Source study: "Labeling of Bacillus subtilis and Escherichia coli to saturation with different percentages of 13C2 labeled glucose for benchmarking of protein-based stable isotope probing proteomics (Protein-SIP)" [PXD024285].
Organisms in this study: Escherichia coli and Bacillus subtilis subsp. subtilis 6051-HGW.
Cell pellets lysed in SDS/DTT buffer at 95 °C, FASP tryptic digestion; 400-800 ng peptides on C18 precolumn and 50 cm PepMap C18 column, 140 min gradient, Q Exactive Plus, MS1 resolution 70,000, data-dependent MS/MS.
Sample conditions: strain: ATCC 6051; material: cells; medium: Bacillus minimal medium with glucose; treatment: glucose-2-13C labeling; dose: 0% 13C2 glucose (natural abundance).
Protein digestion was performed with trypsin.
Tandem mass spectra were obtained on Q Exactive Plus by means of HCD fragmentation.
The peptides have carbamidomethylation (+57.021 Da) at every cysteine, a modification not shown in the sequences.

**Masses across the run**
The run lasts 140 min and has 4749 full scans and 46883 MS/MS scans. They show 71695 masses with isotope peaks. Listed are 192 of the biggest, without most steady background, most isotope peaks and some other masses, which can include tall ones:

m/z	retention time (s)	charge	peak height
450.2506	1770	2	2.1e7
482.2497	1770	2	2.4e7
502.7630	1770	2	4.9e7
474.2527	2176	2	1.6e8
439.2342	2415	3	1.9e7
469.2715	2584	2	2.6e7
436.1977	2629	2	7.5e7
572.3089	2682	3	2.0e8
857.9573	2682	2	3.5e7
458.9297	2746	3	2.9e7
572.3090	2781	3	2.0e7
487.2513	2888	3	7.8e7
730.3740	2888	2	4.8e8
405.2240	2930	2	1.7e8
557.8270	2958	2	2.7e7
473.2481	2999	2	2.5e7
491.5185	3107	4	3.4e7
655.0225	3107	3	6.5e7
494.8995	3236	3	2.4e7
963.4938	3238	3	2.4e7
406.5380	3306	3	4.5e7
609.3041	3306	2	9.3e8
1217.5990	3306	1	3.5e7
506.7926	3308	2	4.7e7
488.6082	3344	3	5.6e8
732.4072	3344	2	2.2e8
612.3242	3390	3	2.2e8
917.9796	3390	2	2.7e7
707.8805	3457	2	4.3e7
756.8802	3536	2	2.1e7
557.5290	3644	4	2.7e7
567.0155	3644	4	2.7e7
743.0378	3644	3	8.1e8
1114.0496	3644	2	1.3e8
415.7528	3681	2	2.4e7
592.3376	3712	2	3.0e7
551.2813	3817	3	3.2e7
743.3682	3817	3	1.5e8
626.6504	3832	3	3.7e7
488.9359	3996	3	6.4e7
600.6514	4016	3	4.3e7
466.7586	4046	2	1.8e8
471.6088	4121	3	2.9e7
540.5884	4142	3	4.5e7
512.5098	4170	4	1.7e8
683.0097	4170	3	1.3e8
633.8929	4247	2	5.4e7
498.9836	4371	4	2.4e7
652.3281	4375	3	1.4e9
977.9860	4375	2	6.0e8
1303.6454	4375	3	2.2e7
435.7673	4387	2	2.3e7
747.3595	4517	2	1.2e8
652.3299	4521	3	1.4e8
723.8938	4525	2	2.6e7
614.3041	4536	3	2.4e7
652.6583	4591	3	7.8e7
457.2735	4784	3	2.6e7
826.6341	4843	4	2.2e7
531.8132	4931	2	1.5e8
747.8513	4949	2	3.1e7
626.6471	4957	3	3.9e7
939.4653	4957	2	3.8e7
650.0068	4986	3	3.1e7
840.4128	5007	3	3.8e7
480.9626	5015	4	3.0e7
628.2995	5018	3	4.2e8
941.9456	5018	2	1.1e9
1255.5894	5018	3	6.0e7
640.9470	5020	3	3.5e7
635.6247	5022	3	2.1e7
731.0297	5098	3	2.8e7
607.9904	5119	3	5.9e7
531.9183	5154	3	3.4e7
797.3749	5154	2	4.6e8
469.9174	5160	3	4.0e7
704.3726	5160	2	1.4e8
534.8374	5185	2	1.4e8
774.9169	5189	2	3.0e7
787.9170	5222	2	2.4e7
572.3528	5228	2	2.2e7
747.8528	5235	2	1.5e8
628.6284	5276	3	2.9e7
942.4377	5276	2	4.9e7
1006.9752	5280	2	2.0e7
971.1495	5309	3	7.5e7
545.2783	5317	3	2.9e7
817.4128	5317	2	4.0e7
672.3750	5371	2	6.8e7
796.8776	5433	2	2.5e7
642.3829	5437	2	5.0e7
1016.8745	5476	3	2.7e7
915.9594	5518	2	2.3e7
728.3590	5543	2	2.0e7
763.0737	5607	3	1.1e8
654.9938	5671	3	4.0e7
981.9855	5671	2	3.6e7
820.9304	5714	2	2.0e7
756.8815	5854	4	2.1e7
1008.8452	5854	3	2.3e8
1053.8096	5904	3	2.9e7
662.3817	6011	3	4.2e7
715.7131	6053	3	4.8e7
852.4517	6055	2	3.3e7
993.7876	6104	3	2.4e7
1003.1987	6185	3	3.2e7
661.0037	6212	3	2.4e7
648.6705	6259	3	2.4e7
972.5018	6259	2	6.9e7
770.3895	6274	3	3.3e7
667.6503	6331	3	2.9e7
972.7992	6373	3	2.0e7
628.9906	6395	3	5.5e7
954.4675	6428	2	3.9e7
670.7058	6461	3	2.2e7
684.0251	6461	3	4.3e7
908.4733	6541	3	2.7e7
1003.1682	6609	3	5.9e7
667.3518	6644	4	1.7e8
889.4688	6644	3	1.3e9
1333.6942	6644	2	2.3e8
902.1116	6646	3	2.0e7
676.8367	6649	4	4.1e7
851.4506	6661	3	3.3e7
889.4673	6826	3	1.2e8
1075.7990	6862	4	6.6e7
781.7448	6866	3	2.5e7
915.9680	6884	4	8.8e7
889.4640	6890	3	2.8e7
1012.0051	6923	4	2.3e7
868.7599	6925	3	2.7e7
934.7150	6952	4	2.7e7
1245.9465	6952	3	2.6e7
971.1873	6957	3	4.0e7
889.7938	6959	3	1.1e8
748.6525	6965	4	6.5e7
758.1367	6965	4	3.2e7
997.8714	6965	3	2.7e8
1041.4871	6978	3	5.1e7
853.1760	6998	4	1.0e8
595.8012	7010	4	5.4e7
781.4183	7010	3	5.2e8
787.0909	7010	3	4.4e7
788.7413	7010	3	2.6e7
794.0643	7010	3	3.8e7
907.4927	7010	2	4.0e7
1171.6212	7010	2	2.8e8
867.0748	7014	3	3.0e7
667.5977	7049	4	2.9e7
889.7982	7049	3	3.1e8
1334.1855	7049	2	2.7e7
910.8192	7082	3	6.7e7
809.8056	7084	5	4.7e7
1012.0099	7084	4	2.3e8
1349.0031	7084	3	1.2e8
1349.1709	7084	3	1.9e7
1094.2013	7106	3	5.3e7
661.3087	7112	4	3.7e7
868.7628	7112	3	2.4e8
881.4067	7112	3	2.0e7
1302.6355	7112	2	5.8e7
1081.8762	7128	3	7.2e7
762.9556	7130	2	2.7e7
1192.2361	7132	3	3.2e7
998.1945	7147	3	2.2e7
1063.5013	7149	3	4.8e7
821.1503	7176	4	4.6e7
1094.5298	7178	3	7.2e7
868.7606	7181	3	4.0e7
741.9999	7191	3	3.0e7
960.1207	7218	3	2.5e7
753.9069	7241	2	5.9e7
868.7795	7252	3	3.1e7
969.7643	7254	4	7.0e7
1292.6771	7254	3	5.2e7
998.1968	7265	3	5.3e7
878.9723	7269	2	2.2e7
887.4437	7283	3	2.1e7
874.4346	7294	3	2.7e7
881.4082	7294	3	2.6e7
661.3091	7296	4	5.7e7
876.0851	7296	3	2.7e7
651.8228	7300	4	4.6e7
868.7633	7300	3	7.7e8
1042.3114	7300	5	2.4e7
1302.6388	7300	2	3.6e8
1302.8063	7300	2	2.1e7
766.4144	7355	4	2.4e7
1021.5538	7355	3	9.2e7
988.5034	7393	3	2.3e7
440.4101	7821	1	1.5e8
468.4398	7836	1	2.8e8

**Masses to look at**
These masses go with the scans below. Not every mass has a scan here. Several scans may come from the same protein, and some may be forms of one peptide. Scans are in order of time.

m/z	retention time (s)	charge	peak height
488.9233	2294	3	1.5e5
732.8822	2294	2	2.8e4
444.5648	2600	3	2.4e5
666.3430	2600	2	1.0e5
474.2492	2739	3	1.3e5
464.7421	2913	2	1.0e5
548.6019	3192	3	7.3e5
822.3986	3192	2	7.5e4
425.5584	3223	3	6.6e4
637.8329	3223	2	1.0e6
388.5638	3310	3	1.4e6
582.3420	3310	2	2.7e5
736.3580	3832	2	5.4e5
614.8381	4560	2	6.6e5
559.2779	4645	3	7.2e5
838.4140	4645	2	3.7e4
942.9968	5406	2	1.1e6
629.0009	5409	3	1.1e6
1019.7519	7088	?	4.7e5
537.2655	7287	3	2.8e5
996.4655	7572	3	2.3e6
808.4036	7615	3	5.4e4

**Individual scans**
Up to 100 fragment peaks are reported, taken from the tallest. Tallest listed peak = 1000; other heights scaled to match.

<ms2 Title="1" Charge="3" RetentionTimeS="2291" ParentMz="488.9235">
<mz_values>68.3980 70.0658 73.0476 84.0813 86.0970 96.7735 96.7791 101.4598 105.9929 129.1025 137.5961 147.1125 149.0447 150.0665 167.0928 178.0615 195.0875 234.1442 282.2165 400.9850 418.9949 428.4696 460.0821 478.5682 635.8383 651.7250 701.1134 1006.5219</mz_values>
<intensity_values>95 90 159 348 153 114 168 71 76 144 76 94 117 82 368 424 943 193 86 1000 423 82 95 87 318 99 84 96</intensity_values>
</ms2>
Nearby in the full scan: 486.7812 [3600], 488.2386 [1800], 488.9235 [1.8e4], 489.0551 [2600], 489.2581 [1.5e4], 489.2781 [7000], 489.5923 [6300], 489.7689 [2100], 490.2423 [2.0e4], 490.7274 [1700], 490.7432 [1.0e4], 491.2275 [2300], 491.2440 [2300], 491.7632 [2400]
Sequences that fit: {"GHPGAQIRDDALSK": 0.60}
Annotated peaks:
147.1125	y1 +K
234.1442	y2 +S
635.8383	y12²⁺
195.0875	b2 +GH
129.1025	y1-H2O
167.0928	a2
70.0658	imm P
84.0813	imm K-NH3
86.0970	imm L/I

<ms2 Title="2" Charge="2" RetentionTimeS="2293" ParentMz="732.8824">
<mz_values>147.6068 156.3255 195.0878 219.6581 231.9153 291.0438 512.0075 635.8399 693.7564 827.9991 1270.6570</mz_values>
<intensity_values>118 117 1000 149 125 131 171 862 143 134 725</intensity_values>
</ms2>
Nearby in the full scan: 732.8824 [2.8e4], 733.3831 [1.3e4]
Sequences that fit: {"GHPGAQIRDDALSK": 0.60}
Annotated peaks:
1270.6570	y12
635.8399	y12²⁺
195.0878	b2 +GH

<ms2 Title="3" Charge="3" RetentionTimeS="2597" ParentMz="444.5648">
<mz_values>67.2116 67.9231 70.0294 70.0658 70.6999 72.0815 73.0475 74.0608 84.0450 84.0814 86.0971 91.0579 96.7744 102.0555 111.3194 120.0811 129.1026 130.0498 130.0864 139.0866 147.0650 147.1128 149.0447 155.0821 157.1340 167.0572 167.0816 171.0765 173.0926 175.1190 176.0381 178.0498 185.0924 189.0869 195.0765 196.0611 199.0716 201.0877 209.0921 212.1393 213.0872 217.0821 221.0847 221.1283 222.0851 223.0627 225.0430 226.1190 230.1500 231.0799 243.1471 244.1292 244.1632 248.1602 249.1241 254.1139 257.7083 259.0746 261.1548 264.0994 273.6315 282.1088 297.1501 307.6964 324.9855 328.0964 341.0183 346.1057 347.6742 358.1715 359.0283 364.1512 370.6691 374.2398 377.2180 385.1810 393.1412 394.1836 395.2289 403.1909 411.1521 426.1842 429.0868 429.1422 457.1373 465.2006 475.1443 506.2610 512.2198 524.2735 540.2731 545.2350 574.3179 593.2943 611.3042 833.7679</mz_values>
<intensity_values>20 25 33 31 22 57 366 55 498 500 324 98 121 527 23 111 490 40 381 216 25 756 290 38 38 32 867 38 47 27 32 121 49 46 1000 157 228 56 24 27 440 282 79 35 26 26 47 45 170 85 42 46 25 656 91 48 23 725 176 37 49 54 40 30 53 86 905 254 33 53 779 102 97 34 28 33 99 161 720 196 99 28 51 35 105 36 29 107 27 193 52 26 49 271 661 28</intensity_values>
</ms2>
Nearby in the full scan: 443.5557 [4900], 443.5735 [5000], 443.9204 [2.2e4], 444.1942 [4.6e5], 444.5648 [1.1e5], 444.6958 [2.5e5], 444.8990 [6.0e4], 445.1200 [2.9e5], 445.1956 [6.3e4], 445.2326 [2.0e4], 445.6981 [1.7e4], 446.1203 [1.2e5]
Sequences that fit: {"KNDLSEAEAINK": 0.90}
Annotated peaks:
147.1128	y1 +K
74.0608	y1²⁺
261.1548	y2 +N
374.2398	y3 +I
574.3179	y5 +EA
243.1471	b2 +KN
358.1715	b3 +D
593.2943	b11²⁺
129.1026	y1-H2O
130.0864	y1-NH3
244.1292	y2-NH3
226.1190	b2-NH3
171.0765	b3-NH3²⁺
540.2731	b5-H2O
84.0450	imm E-H2O
84.0814	imm K-NH3
86.0971	imm L/I
102.0555	imm E

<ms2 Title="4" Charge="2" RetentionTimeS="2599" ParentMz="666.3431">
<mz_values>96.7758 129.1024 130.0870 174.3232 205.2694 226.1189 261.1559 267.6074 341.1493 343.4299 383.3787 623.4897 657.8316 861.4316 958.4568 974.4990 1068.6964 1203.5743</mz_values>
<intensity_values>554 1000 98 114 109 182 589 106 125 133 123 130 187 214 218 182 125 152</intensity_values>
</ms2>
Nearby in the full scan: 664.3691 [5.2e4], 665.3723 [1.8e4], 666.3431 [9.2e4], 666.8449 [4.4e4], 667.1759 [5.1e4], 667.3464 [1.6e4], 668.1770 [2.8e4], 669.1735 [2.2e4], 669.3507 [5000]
Sequences that fit: {"KNDLSEAEAINK": 0.90}
Annotated peaks:
261.1559	y2 +NK
861.4316	y8
974.4990	y9 +L
1203.5743	y11 +ND
958.4568	b9
129.1024	y1-H2O
130.0870	y1-NH3
226.1189	b2-NH3
341.1493	b3-NH3
657.8316	p-NH3²⁺

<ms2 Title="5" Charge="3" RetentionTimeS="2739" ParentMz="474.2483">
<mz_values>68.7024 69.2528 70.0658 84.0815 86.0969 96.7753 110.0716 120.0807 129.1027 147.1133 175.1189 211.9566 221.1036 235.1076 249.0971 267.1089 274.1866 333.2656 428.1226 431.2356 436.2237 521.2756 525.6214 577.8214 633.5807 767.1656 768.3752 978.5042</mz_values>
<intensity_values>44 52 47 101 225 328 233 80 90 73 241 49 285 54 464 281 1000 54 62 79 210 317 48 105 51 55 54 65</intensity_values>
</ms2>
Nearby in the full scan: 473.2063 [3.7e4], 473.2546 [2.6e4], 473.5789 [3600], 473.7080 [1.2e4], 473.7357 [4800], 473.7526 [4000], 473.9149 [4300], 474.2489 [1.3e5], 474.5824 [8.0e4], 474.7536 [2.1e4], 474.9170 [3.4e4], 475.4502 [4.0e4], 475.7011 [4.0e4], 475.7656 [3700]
Sequences that fit: {"EHLGLPNRDDVR": 0.90}
Annotated peaks:
175.1189	y1 +R
274.1866	y2 +V
436.2237	y7²⁺
521.2756	y9²⁺ +GL
577.8214	y10²⁺ +L
431.2356	y11³⁺ +H
267.1089	b2 +EH
249.0971	b2-H2O
70.0658	imm P
86.0969	imm L/I
110.0716	imm H

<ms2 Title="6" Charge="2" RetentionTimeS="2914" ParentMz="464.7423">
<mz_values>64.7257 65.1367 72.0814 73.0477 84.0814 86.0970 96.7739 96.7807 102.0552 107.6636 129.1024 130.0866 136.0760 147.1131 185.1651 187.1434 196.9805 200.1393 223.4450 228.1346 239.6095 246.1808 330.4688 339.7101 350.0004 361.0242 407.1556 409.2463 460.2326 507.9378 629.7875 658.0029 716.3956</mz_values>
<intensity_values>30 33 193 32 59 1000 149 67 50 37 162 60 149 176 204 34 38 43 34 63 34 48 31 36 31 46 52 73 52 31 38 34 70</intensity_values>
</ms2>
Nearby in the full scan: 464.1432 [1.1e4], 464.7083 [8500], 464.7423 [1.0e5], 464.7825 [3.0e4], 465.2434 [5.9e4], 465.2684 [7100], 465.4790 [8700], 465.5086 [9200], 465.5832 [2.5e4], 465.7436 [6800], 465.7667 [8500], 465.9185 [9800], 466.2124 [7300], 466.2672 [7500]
Sequences that fit: {"LNEYYVK": 0.85}
Annotated peaks:
147.1131	y1 +K
246.1808	y2 +V
409.2463	y3 +Y
228.1346	b2 +LN
129.1024	y1-H2O
130.0866	y1-NH3
200.1393	a2
407.1556	NEY internal
72.0814	imm V
84.0814	imm K-NH3
86.0970	imm L/I
102.0552	imm E
136.0760	imm Y

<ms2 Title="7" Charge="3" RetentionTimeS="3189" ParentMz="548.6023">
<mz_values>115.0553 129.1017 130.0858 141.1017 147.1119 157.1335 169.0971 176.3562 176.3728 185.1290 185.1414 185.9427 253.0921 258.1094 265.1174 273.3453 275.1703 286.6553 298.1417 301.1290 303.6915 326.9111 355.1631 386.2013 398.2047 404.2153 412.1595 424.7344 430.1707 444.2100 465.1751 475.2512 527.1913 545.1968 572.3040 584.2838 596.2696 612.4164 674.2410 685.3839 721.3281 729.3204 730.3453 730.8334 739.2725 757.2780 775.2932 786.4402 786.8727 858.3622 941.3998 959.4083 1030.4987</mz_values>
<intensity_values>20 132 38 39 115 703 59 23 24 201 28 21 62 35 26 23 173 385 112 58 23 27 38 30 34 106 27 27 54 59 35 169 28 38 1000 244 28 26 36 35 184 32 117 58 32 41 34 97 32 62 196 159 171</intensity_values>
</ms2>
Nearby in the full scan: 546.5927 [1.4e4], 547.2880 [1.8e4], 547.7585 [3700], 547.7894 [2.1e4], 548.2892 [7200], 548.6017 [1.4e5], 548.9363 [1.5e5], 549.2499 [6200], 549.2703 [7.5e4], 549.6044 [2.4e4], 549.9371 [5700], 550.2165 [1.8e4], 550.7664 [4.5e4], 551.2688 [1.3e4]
Sequences that fit: {"ALEYHDETLPAEGAK": 0.99}
Annotated peaks:
147.1119	y1 +K
275.1703	y3 +GA
404.2153	y4 +E
475.2512	y5 +A
572.3040	y6 +P
286.6553	y6²⁺
685.3839	y7 +L
786.4402	y8 +T
1030.4987	y10 +DE
584.2838	y11²⁺ +H
444.2100	y12³⁺ +Y
730.3453	y13²⁺ +E
786.8727	y14²⁺ +L
185.1290	b2 +AL
729.3204	b6
858.3622	b7 +E
959.4083	b8 +T
129.1017	y1-H2O
130.0858	y1-NH3
386.2013	y4-H2O
721.3281	y13-H2O²⁺
941.3998	b8-H2O
157.1335	a2
141.1017	PA-CO internal
169.0971	PA internal
253.0921	HD internal
258.1094	AEG internal
298.1417	PAE internal
301.1290	YH internal
355.1631	PAEG internal
412.1595	EYH-H2O internal
430.1707	EYH internal
545.1968	EYHD internal

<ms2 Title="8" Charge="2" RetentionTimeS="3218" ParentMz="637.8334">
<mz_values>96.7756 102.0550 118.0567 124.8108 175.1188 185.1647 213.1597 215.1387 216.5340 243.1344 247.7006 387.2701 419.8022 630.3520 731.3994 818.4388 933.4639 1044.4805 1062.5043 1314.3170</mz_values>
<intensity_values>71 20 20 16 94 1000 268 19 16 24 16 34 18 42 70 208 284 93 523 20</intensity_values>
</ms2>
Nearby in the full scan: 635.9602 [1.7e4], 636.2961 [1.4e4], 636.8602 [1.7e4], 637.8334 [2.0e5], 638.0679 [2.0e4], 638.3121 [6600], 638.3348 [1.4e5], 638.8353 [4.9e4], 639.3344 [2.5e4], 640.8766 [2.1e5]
Sequences that fit: {"VIEDSTNEVIR": 0.99}
Annotated peaks:
175.1188	y1 +R
387.2701	y3 +VI
630.3520	y5 +NE
731.3994	y6 +T
818.4388	y7 +S
933.4639	y8 +D
1062.5043	y9 +E
213.1597	b2 +VI
185.1647	a2
215.1387	IE-CO internal
243.1344	IE internal
102.0550	imm E

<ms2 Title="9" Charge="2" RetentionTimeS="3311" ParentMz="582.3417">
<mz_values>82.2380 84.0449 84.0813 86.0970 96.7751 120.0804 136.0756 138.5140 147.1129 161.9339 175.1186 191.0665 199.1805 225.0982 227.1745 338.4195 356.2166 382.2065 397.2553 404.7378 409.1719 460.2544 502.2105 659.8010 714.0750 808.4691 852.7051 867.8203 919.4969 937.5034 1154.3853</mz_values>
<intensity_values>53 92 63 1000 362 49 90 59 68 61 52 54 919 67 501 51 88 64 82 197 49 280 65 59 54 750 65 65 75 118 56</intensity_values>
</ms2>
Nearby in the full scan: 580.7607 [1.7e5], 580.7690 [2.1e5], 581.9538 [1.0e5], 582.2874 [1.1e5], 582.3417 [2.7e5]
Sequences that fit: {"LLEPSQVHLK": 0.90}
Annotated peaks:
147.1129	y1 +K
397.2553	y3 +HL
808.4691	y7
404.7378	y7²⁺
937.5034	y8 +E
227.1745	b2 +LL
356.2166	b3 +E
919.4969	y8-H2O
460.2544	y8-H2O²⁺
199.1805	a2
84.0449	imm E-H2O
84.0813	imm K-NH3
86.0970	imm L/I

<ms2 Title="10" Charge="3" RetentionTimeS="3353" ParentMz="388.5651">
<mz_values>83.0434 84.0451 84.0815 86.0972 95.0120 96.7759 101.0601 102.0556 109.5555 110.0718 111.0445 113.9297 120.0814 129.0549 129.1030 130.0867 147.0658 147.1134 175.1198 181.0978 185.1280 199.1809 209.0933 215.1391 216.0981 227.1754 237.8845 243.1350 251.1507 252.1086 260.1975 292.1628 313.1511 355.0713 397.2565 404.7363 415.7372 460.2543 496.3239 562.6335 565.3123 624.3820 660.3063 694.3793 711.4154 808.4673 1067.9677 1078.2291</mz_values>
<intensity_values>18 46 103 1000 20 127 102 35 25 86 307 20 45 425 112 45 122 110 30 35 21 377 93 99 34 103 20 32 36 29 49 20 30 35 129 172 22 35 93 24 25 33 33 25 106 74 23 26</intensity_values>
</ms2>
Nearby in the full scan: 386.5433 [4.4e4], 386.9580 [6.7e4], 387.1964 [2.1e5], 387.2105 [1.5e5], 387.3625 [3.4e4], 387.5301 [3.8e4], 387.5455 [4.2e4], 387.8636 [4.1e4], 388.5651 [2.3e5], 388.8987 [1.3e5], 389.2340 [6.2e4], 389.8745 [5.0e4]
The same neutral mass as scan 9, at another charge. Shared peaks include scan 9's b2, y1, y3, y7 and y7²⁺.
Sequences that fit: {"LLEPSQVHLK": 0.99}
Annotated peaks:
147.1134	y1 +K
260.1975	y2 +L
397.2565	y3 +H
496.3239	y4 +V
624.3820	y5 +Q
711.4154	y6 +S
808.4673	y7 +P
404.7363	y7²⁺
227.1754	b2 +LL
129.1030	y1-H2O
130.0867	y1-NH3
460.2543	y8-H2O²⁺
199.1809	a2
215.1391	LE-CO internal
216.0981	SQ internal
243.1350	LE internal
251.1507	HL internal
313.1511	PSQ internal
84.0451	imm E-H2O
84.0815	imm K-NH3
86.0972	imm L/I
102.0556	imm E
110.0718	imm H

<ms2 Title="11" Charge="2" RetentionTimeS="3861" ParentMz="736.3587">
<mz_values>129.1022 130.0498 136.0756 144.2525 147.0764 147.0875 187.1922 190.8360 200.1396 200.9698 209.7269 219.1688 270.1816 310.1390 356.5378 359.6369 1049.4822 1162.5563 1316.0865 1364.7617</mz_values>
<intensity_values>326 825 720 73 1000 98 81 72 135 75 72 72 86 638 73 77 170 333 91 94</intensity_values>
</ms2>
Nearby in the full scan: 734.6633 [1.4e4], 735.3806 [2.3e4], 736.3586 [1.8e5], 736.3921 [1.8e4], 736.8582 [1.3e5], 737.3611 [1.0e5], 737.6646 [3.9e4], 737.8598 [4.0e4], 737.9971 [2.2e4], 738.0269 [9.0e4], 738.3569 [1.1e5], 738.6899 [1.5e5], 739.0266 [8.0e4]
Sequences that fit: {"AKEFVDTGSNLYQ": 0.90}
Annotated peaks:
147.0764	y1 +Q
310.1390	y2 +Y
200.1396	b2 +AK
1049.4822	b10
1162.5563	b11 +L
130.0498	y1-NH3
136.0756	imm Y

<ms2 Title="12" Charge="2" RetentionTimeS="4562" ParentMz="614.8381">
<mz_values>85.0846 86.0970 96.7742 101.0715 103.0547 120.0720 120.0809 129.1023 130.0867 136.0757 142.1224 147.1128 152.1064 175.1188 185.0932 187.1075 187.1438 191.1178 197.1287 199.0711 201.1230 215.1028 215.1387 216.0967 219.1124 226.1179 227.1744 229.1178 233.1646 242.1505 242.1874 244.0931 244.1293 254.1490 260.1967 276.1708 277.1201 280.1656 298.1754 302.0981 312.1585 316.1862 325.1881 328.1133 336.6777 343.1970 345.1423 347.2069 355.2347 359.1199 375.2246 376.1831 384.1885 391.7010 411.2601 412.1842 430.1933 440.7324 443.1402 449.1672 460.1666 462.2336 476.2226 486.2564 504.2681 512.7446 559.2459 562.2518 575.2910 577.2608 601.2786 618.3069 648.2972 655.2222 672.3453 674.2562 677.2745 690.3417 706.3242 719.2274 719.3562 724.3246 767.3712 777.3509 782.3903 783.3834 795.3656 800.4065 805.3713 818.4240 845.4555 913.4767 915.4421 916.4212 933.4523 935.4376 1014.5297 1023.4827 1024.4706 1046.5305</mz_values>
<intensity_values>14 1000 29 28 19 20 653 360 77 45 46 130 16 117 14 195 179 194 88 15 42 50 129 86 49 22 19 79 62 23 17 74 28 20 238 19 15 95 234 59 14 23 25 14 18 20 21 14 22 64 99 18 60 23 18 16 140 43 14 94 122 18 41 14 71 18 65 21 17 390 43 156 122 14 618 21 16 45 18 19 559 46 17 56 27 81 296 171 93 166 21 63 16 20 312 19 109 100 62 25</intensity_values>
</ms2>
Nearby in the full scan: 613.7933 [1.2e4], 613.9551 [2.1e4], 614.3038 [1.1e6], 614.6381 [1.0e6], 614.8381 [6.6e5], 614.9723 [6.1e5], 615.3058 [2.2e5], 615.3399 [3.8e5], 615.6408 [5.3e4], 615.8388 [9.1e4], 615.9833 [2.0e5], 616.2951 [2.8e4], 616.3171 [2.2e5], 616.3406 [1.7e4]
Sequences that fit: {"LTTLQPVWDR": 0.99}
Annotated peaks:
175.1188	y1 +R
476.2226	y3 +WD
575.2910	y4 +V
672.3453	y5 +P
336.6777	y5²⁺
800.4065	y6 +Q
913.4767	y7 +L
1014.5297	y8 +T
215.1387	b2 +LT
316.1862	b3 +T
782.3903	y6-H2O
783.3834	y6-NH3
391.7010	y6-H2O²⁺
197.1287	b2-H2O
298.1754	b3-H2O
411.2601	b4-H2O
187.1438	a2
325.1881	QPV internal
343.1970	TLQ internal
86.0970	imm L/I
101.0715	imm Q

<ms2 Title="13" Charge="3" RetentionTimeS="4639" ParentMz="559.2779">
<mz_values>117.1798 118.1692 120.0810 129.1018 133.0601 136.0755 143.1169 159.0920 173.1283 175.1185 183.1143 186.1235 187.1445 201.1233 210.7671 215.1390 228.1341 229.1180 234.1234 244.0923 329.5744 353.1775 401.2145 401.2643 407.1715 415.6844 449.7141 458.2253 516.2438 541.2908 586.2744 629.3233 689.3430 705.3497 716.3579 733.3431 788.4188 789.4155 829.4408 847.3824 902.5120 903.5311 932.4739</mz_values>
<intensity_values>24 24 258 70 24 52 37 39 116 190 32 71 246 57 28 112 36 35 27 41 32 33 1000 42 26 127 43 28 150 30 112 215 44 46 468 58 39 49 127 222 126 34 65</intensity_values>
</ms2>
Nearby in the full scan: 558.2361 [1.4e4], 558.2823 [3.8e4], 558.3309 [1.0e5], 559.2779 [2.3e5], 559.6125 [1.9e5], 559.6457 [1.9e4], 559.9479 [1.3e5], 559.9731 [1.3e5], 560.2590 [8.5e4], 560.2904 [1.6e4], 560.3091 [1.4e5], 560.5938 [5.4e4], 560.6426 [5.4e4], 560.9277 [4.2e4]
Sequences that fit: {"WRDQFNLSLDPER": 0.99}
Annotated peaks:
175.1185	y1 +R
401.2145	y3 +PE
516.2438	y4 +D
629.3233	y5 +L
716.3579	y6 +S
829.4408	y7 +L
586.2744	b4
733.3431	b5 +F
847.3824	b6 +N
415.6844	b6-NH3²⁺
705.3497	a5
173.1283	LS-CO internal
183.1143	LS-H2O internal
201.1233	LS internal
228.1341	NL internal
229.1180	LD internal
244.0923	DQ internal
120.0810	imm F
159.0920	imm W

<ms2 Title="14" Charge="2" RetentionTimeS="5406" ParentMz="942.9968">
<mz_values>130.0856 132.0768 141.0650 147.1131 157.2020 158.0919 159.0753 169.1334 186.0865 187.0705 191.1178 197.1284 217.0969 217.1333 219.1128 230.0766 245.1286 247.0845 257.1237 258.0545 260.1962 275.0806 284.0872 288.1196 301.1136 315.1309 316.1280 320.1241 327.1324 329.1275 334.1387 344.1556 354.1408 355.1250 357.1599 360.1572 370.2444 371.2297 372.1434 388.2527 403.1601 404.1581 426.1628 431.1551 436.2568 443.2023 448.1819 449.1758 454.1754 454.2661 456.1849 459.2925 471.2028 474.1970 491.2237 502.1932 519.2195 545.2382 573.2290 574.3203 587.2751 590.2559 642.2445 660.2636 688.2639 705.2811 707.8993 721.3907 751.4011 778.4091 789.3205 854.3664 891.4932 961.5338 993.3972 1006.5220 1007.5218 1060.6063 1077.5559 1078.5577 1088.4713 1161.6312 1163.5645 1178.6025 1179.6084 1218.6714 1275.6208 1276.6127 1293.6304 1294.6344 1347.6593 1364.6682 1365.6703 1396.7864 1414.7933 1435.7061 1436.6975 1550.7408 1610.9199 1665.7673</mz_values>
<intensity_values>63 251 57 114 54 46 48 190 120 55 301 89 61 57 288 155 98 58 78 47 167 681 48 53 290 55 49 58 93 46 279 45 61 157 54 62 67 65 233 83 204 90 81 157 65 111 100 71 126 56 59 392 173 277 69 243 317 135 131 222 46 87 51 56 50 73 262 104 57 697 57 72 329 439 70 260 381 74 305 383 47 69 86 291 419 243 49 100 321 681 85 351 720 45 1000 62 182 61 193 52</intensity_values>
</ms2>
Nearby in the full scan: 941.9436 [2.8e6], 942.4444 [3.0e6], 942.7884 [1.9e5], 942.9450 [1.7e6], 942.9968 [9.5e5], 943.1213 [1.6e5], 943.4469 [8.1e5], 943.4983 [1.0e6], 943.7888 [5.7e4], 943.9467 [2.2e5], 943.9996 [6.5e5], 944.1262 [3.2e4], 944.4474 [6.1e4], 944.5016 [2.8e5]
Sequences that fit: {"NCPVPVGTVPIYQALEK": 0.95, "NCPVPVGTVPIYQAELK": 0.05}
These differ by one swap of neighbours.
Annotated peaks, taking the likeliest candidate:
147.1131	y1 +K
751.4011	y6
961.5338	y8 +PI
1060.6063	y9 +V
1218.6714	y11 +GT
1414.7933	y13 +PV
707.8993	y13²⁺
1610.9199	y15 +PV
275.0806	b2 +NC
471.2028	b4 +PV
130.0856	y1-NH3
371.2297	y3-H2O
1396.7864	y13-H2O
258.0545	b2-NH3
454.1754	b4-NH3
247.0845	a2
357.1599	CPV internal
454.2661	PVGTV internal
Likely interfering peptide: FADNAADTADIGFDAQLK, charge 2, m/z 941.94; its peaks: b2 219.1128, y2 260.1962, b3 334.1387, y3 388.2527, b4 448.1819, y4 459.2925, b5 519.2195, y5 574.3203, b6 590.2559, b7 705.2811, y6 721.3907, y7 778.4091, y8 891.4932, y9 1006.5220, y10 1077.5559, y11 1178.6025, y12 1293.6304, y13 1364.6682, y14 1435.7061

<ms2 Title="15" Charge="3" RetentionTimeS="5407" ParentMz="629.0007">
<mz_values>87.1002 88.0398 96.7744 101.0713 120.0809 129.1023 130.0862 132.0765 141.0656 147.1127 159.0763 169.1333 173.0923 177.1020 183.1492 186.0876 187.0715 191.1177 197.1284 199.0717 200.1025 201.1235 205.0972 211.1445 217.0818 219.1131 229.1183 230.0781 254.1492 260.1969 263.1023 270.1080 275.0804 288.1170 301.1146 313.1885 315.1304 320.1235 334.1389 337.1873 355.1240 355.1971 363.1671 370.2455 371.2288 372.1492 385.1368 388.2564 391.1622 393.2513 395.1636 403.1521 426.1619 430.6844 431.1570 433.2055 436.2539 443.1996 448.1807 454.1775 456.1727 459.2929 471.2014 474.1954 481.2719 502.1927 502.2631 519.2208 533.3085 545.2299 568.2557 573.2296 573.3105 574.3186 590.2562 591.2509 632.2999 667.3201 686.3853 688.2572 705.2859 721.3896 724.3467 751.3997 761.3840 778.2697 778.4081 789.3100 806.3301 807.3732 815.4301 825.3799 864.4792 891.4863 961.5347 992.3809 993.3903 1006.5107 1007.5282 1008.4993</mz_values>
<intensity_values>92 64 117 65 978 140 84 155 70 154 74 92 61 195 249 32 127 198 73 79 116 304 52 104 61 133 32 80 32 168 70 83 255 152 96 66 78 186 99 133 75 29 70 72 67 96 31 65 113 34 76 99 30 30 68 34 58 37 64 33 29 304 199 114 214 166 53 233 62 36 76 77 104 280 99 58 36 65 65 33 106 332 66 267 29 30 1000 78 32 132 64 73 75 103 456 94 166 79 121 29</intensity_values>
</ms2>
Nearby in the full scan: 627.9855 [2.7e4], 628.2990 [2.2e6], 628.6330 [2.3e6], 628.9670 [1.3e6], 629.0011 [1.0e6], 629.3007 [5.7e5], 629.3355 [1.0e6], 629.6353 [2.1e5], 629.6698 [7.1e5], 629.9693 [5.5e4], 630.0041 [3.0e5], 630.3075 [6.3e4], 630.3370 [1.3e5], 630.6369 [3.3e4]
Same neutral mass as scan 14, at another charge and at about the same time. Recurring here: scan 14's b2, b4, y1, y6 and y8.
Sequences that fit: {"NCPVPVGTVPIYQALEK": 0.95}
Annotated peaks:
147.1127	y1 +K
751.3997	y6
864.4792	y7 +I
961.5347	y8 +P
481.2719	y8²⁺
275.0804	b2 +NC
471.2014	b4 +PV
568.2557	b5 +P
667.3201	b6 +V
724.3467	b7 +G
825.3799	b8 +T
129.1023	y1-H2O
130.0862	y1-NH3
371.2288	y3-H2O
454.1775	b4-NH3
807.3732	b8-H2O
101.0713	imm Q
Likely interfering peptide: FADNAADTADIGFDAQLK, charge 3, m/z 628.30; its peaks: b2 219.1131, y2 260.1969, b3 334.1389, y3 388.2564, b4 448.1807, y4 459.2929, b5 519.2208, y5 574.3186, b6 590.2562, b7 705.2859, y6 721.3896, y7 778.4081, b8 806.3301, y8 891.4863

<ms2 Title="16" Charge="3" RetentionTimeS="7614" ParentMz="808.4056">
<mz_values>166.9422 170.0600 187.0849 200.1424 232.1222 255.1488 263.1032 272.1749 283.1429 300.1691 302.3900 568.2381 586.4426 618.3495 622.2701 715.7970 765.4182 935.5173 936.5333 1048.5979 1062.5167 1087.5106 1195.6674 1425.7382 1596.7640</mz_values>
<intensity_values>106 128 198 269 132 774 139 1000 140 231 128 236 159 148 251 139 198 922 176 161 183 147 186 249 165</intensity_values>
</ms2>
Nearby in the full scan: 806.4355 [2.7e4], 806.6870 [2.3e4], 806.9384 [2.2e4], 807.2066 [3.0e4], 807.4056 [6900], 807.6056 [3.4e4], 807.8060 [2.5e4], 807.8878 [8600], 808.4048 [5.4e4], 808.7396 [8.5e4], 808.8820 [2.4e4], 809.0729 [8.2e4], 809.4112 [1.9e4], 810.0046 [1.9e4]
Sequences that fit: {"WLDFYAAMTEFLGLFVDEKK": 0.90}
Annotated peaks:
618.3495	y5
765.4182	y6 +F
935.5173	y8 +GL
1048.5979	y9 +L
1195.6674	y10 +F
1062.5167	y18²⁺
300.1691	b2 +WL
272.1749	a2
263.1032	DF internal

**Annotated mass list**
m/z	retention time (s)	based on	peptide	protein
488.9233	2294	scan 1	GHPGAQIRDDALSK (uncertain)	thiC, if the peptide is right
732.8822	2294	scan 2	GHPGAQIRDDALSK (uncertain)	thiC, if the peptide is right
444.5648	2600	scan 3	KNDLSEAEAINK	thiC
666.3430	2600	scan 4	KNDLSEAEAINK	thiC
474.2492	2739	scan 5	EHLGLPNRDDVR	thiC
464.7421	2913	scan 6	LNEYYVK	yvyC
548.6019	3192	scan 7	ALEYHDETLPAEGAK	thiC
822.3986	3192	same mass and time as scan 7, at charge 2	ALEYHDETLPAEGAK	thiC
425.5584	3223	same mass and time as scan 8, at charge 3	VIEDSTNEVIR	yvyC
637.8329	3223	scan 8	VIEDSTNEVIR	yvyC
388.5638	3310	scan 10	LLEPSQVHLK	yvyC
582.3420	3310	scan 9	LLEPSQVHLK	yvyC
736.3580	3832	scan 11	AKEFVDTGSNLYQ	thiC
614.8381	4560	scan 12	LTTLQPVWDR	yvyC
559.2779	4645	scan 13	WRDQFNLSLDPER	thiC
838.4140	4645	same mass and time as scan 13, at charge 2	WRDQFNLSLDPER	thiC
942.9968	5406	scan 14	NCPVPVGTVPIYQALEK	thiC
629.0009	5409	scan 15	NCPVPVGTVPIYQALEK	thiC
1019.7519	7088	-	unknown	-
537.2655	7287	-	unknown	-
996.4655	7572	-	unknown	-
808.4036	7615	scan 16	WLDFYAAMTEFLGLFVDEKK	yvyC

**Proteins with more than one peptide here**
- Scans 3, 4, 5, 7, 11, 13, 14 and 15: 6 peptides of Phosphomethylpyrimidine synthase (thiC, P45740). These scans cover residues 244-260, 458-469, 507-534, 561-572 and 578-590 of its 590 residues. Scans 1 and 2 may belong here too.
- Scans 6, 8, 9, 10, 12 and 16: 5 peptides of Uncharacterized protein YvyC (yvyC, P39737). These scans cover residues 6-15, 50-59, 66-83 and 90-109 of its 109 residues.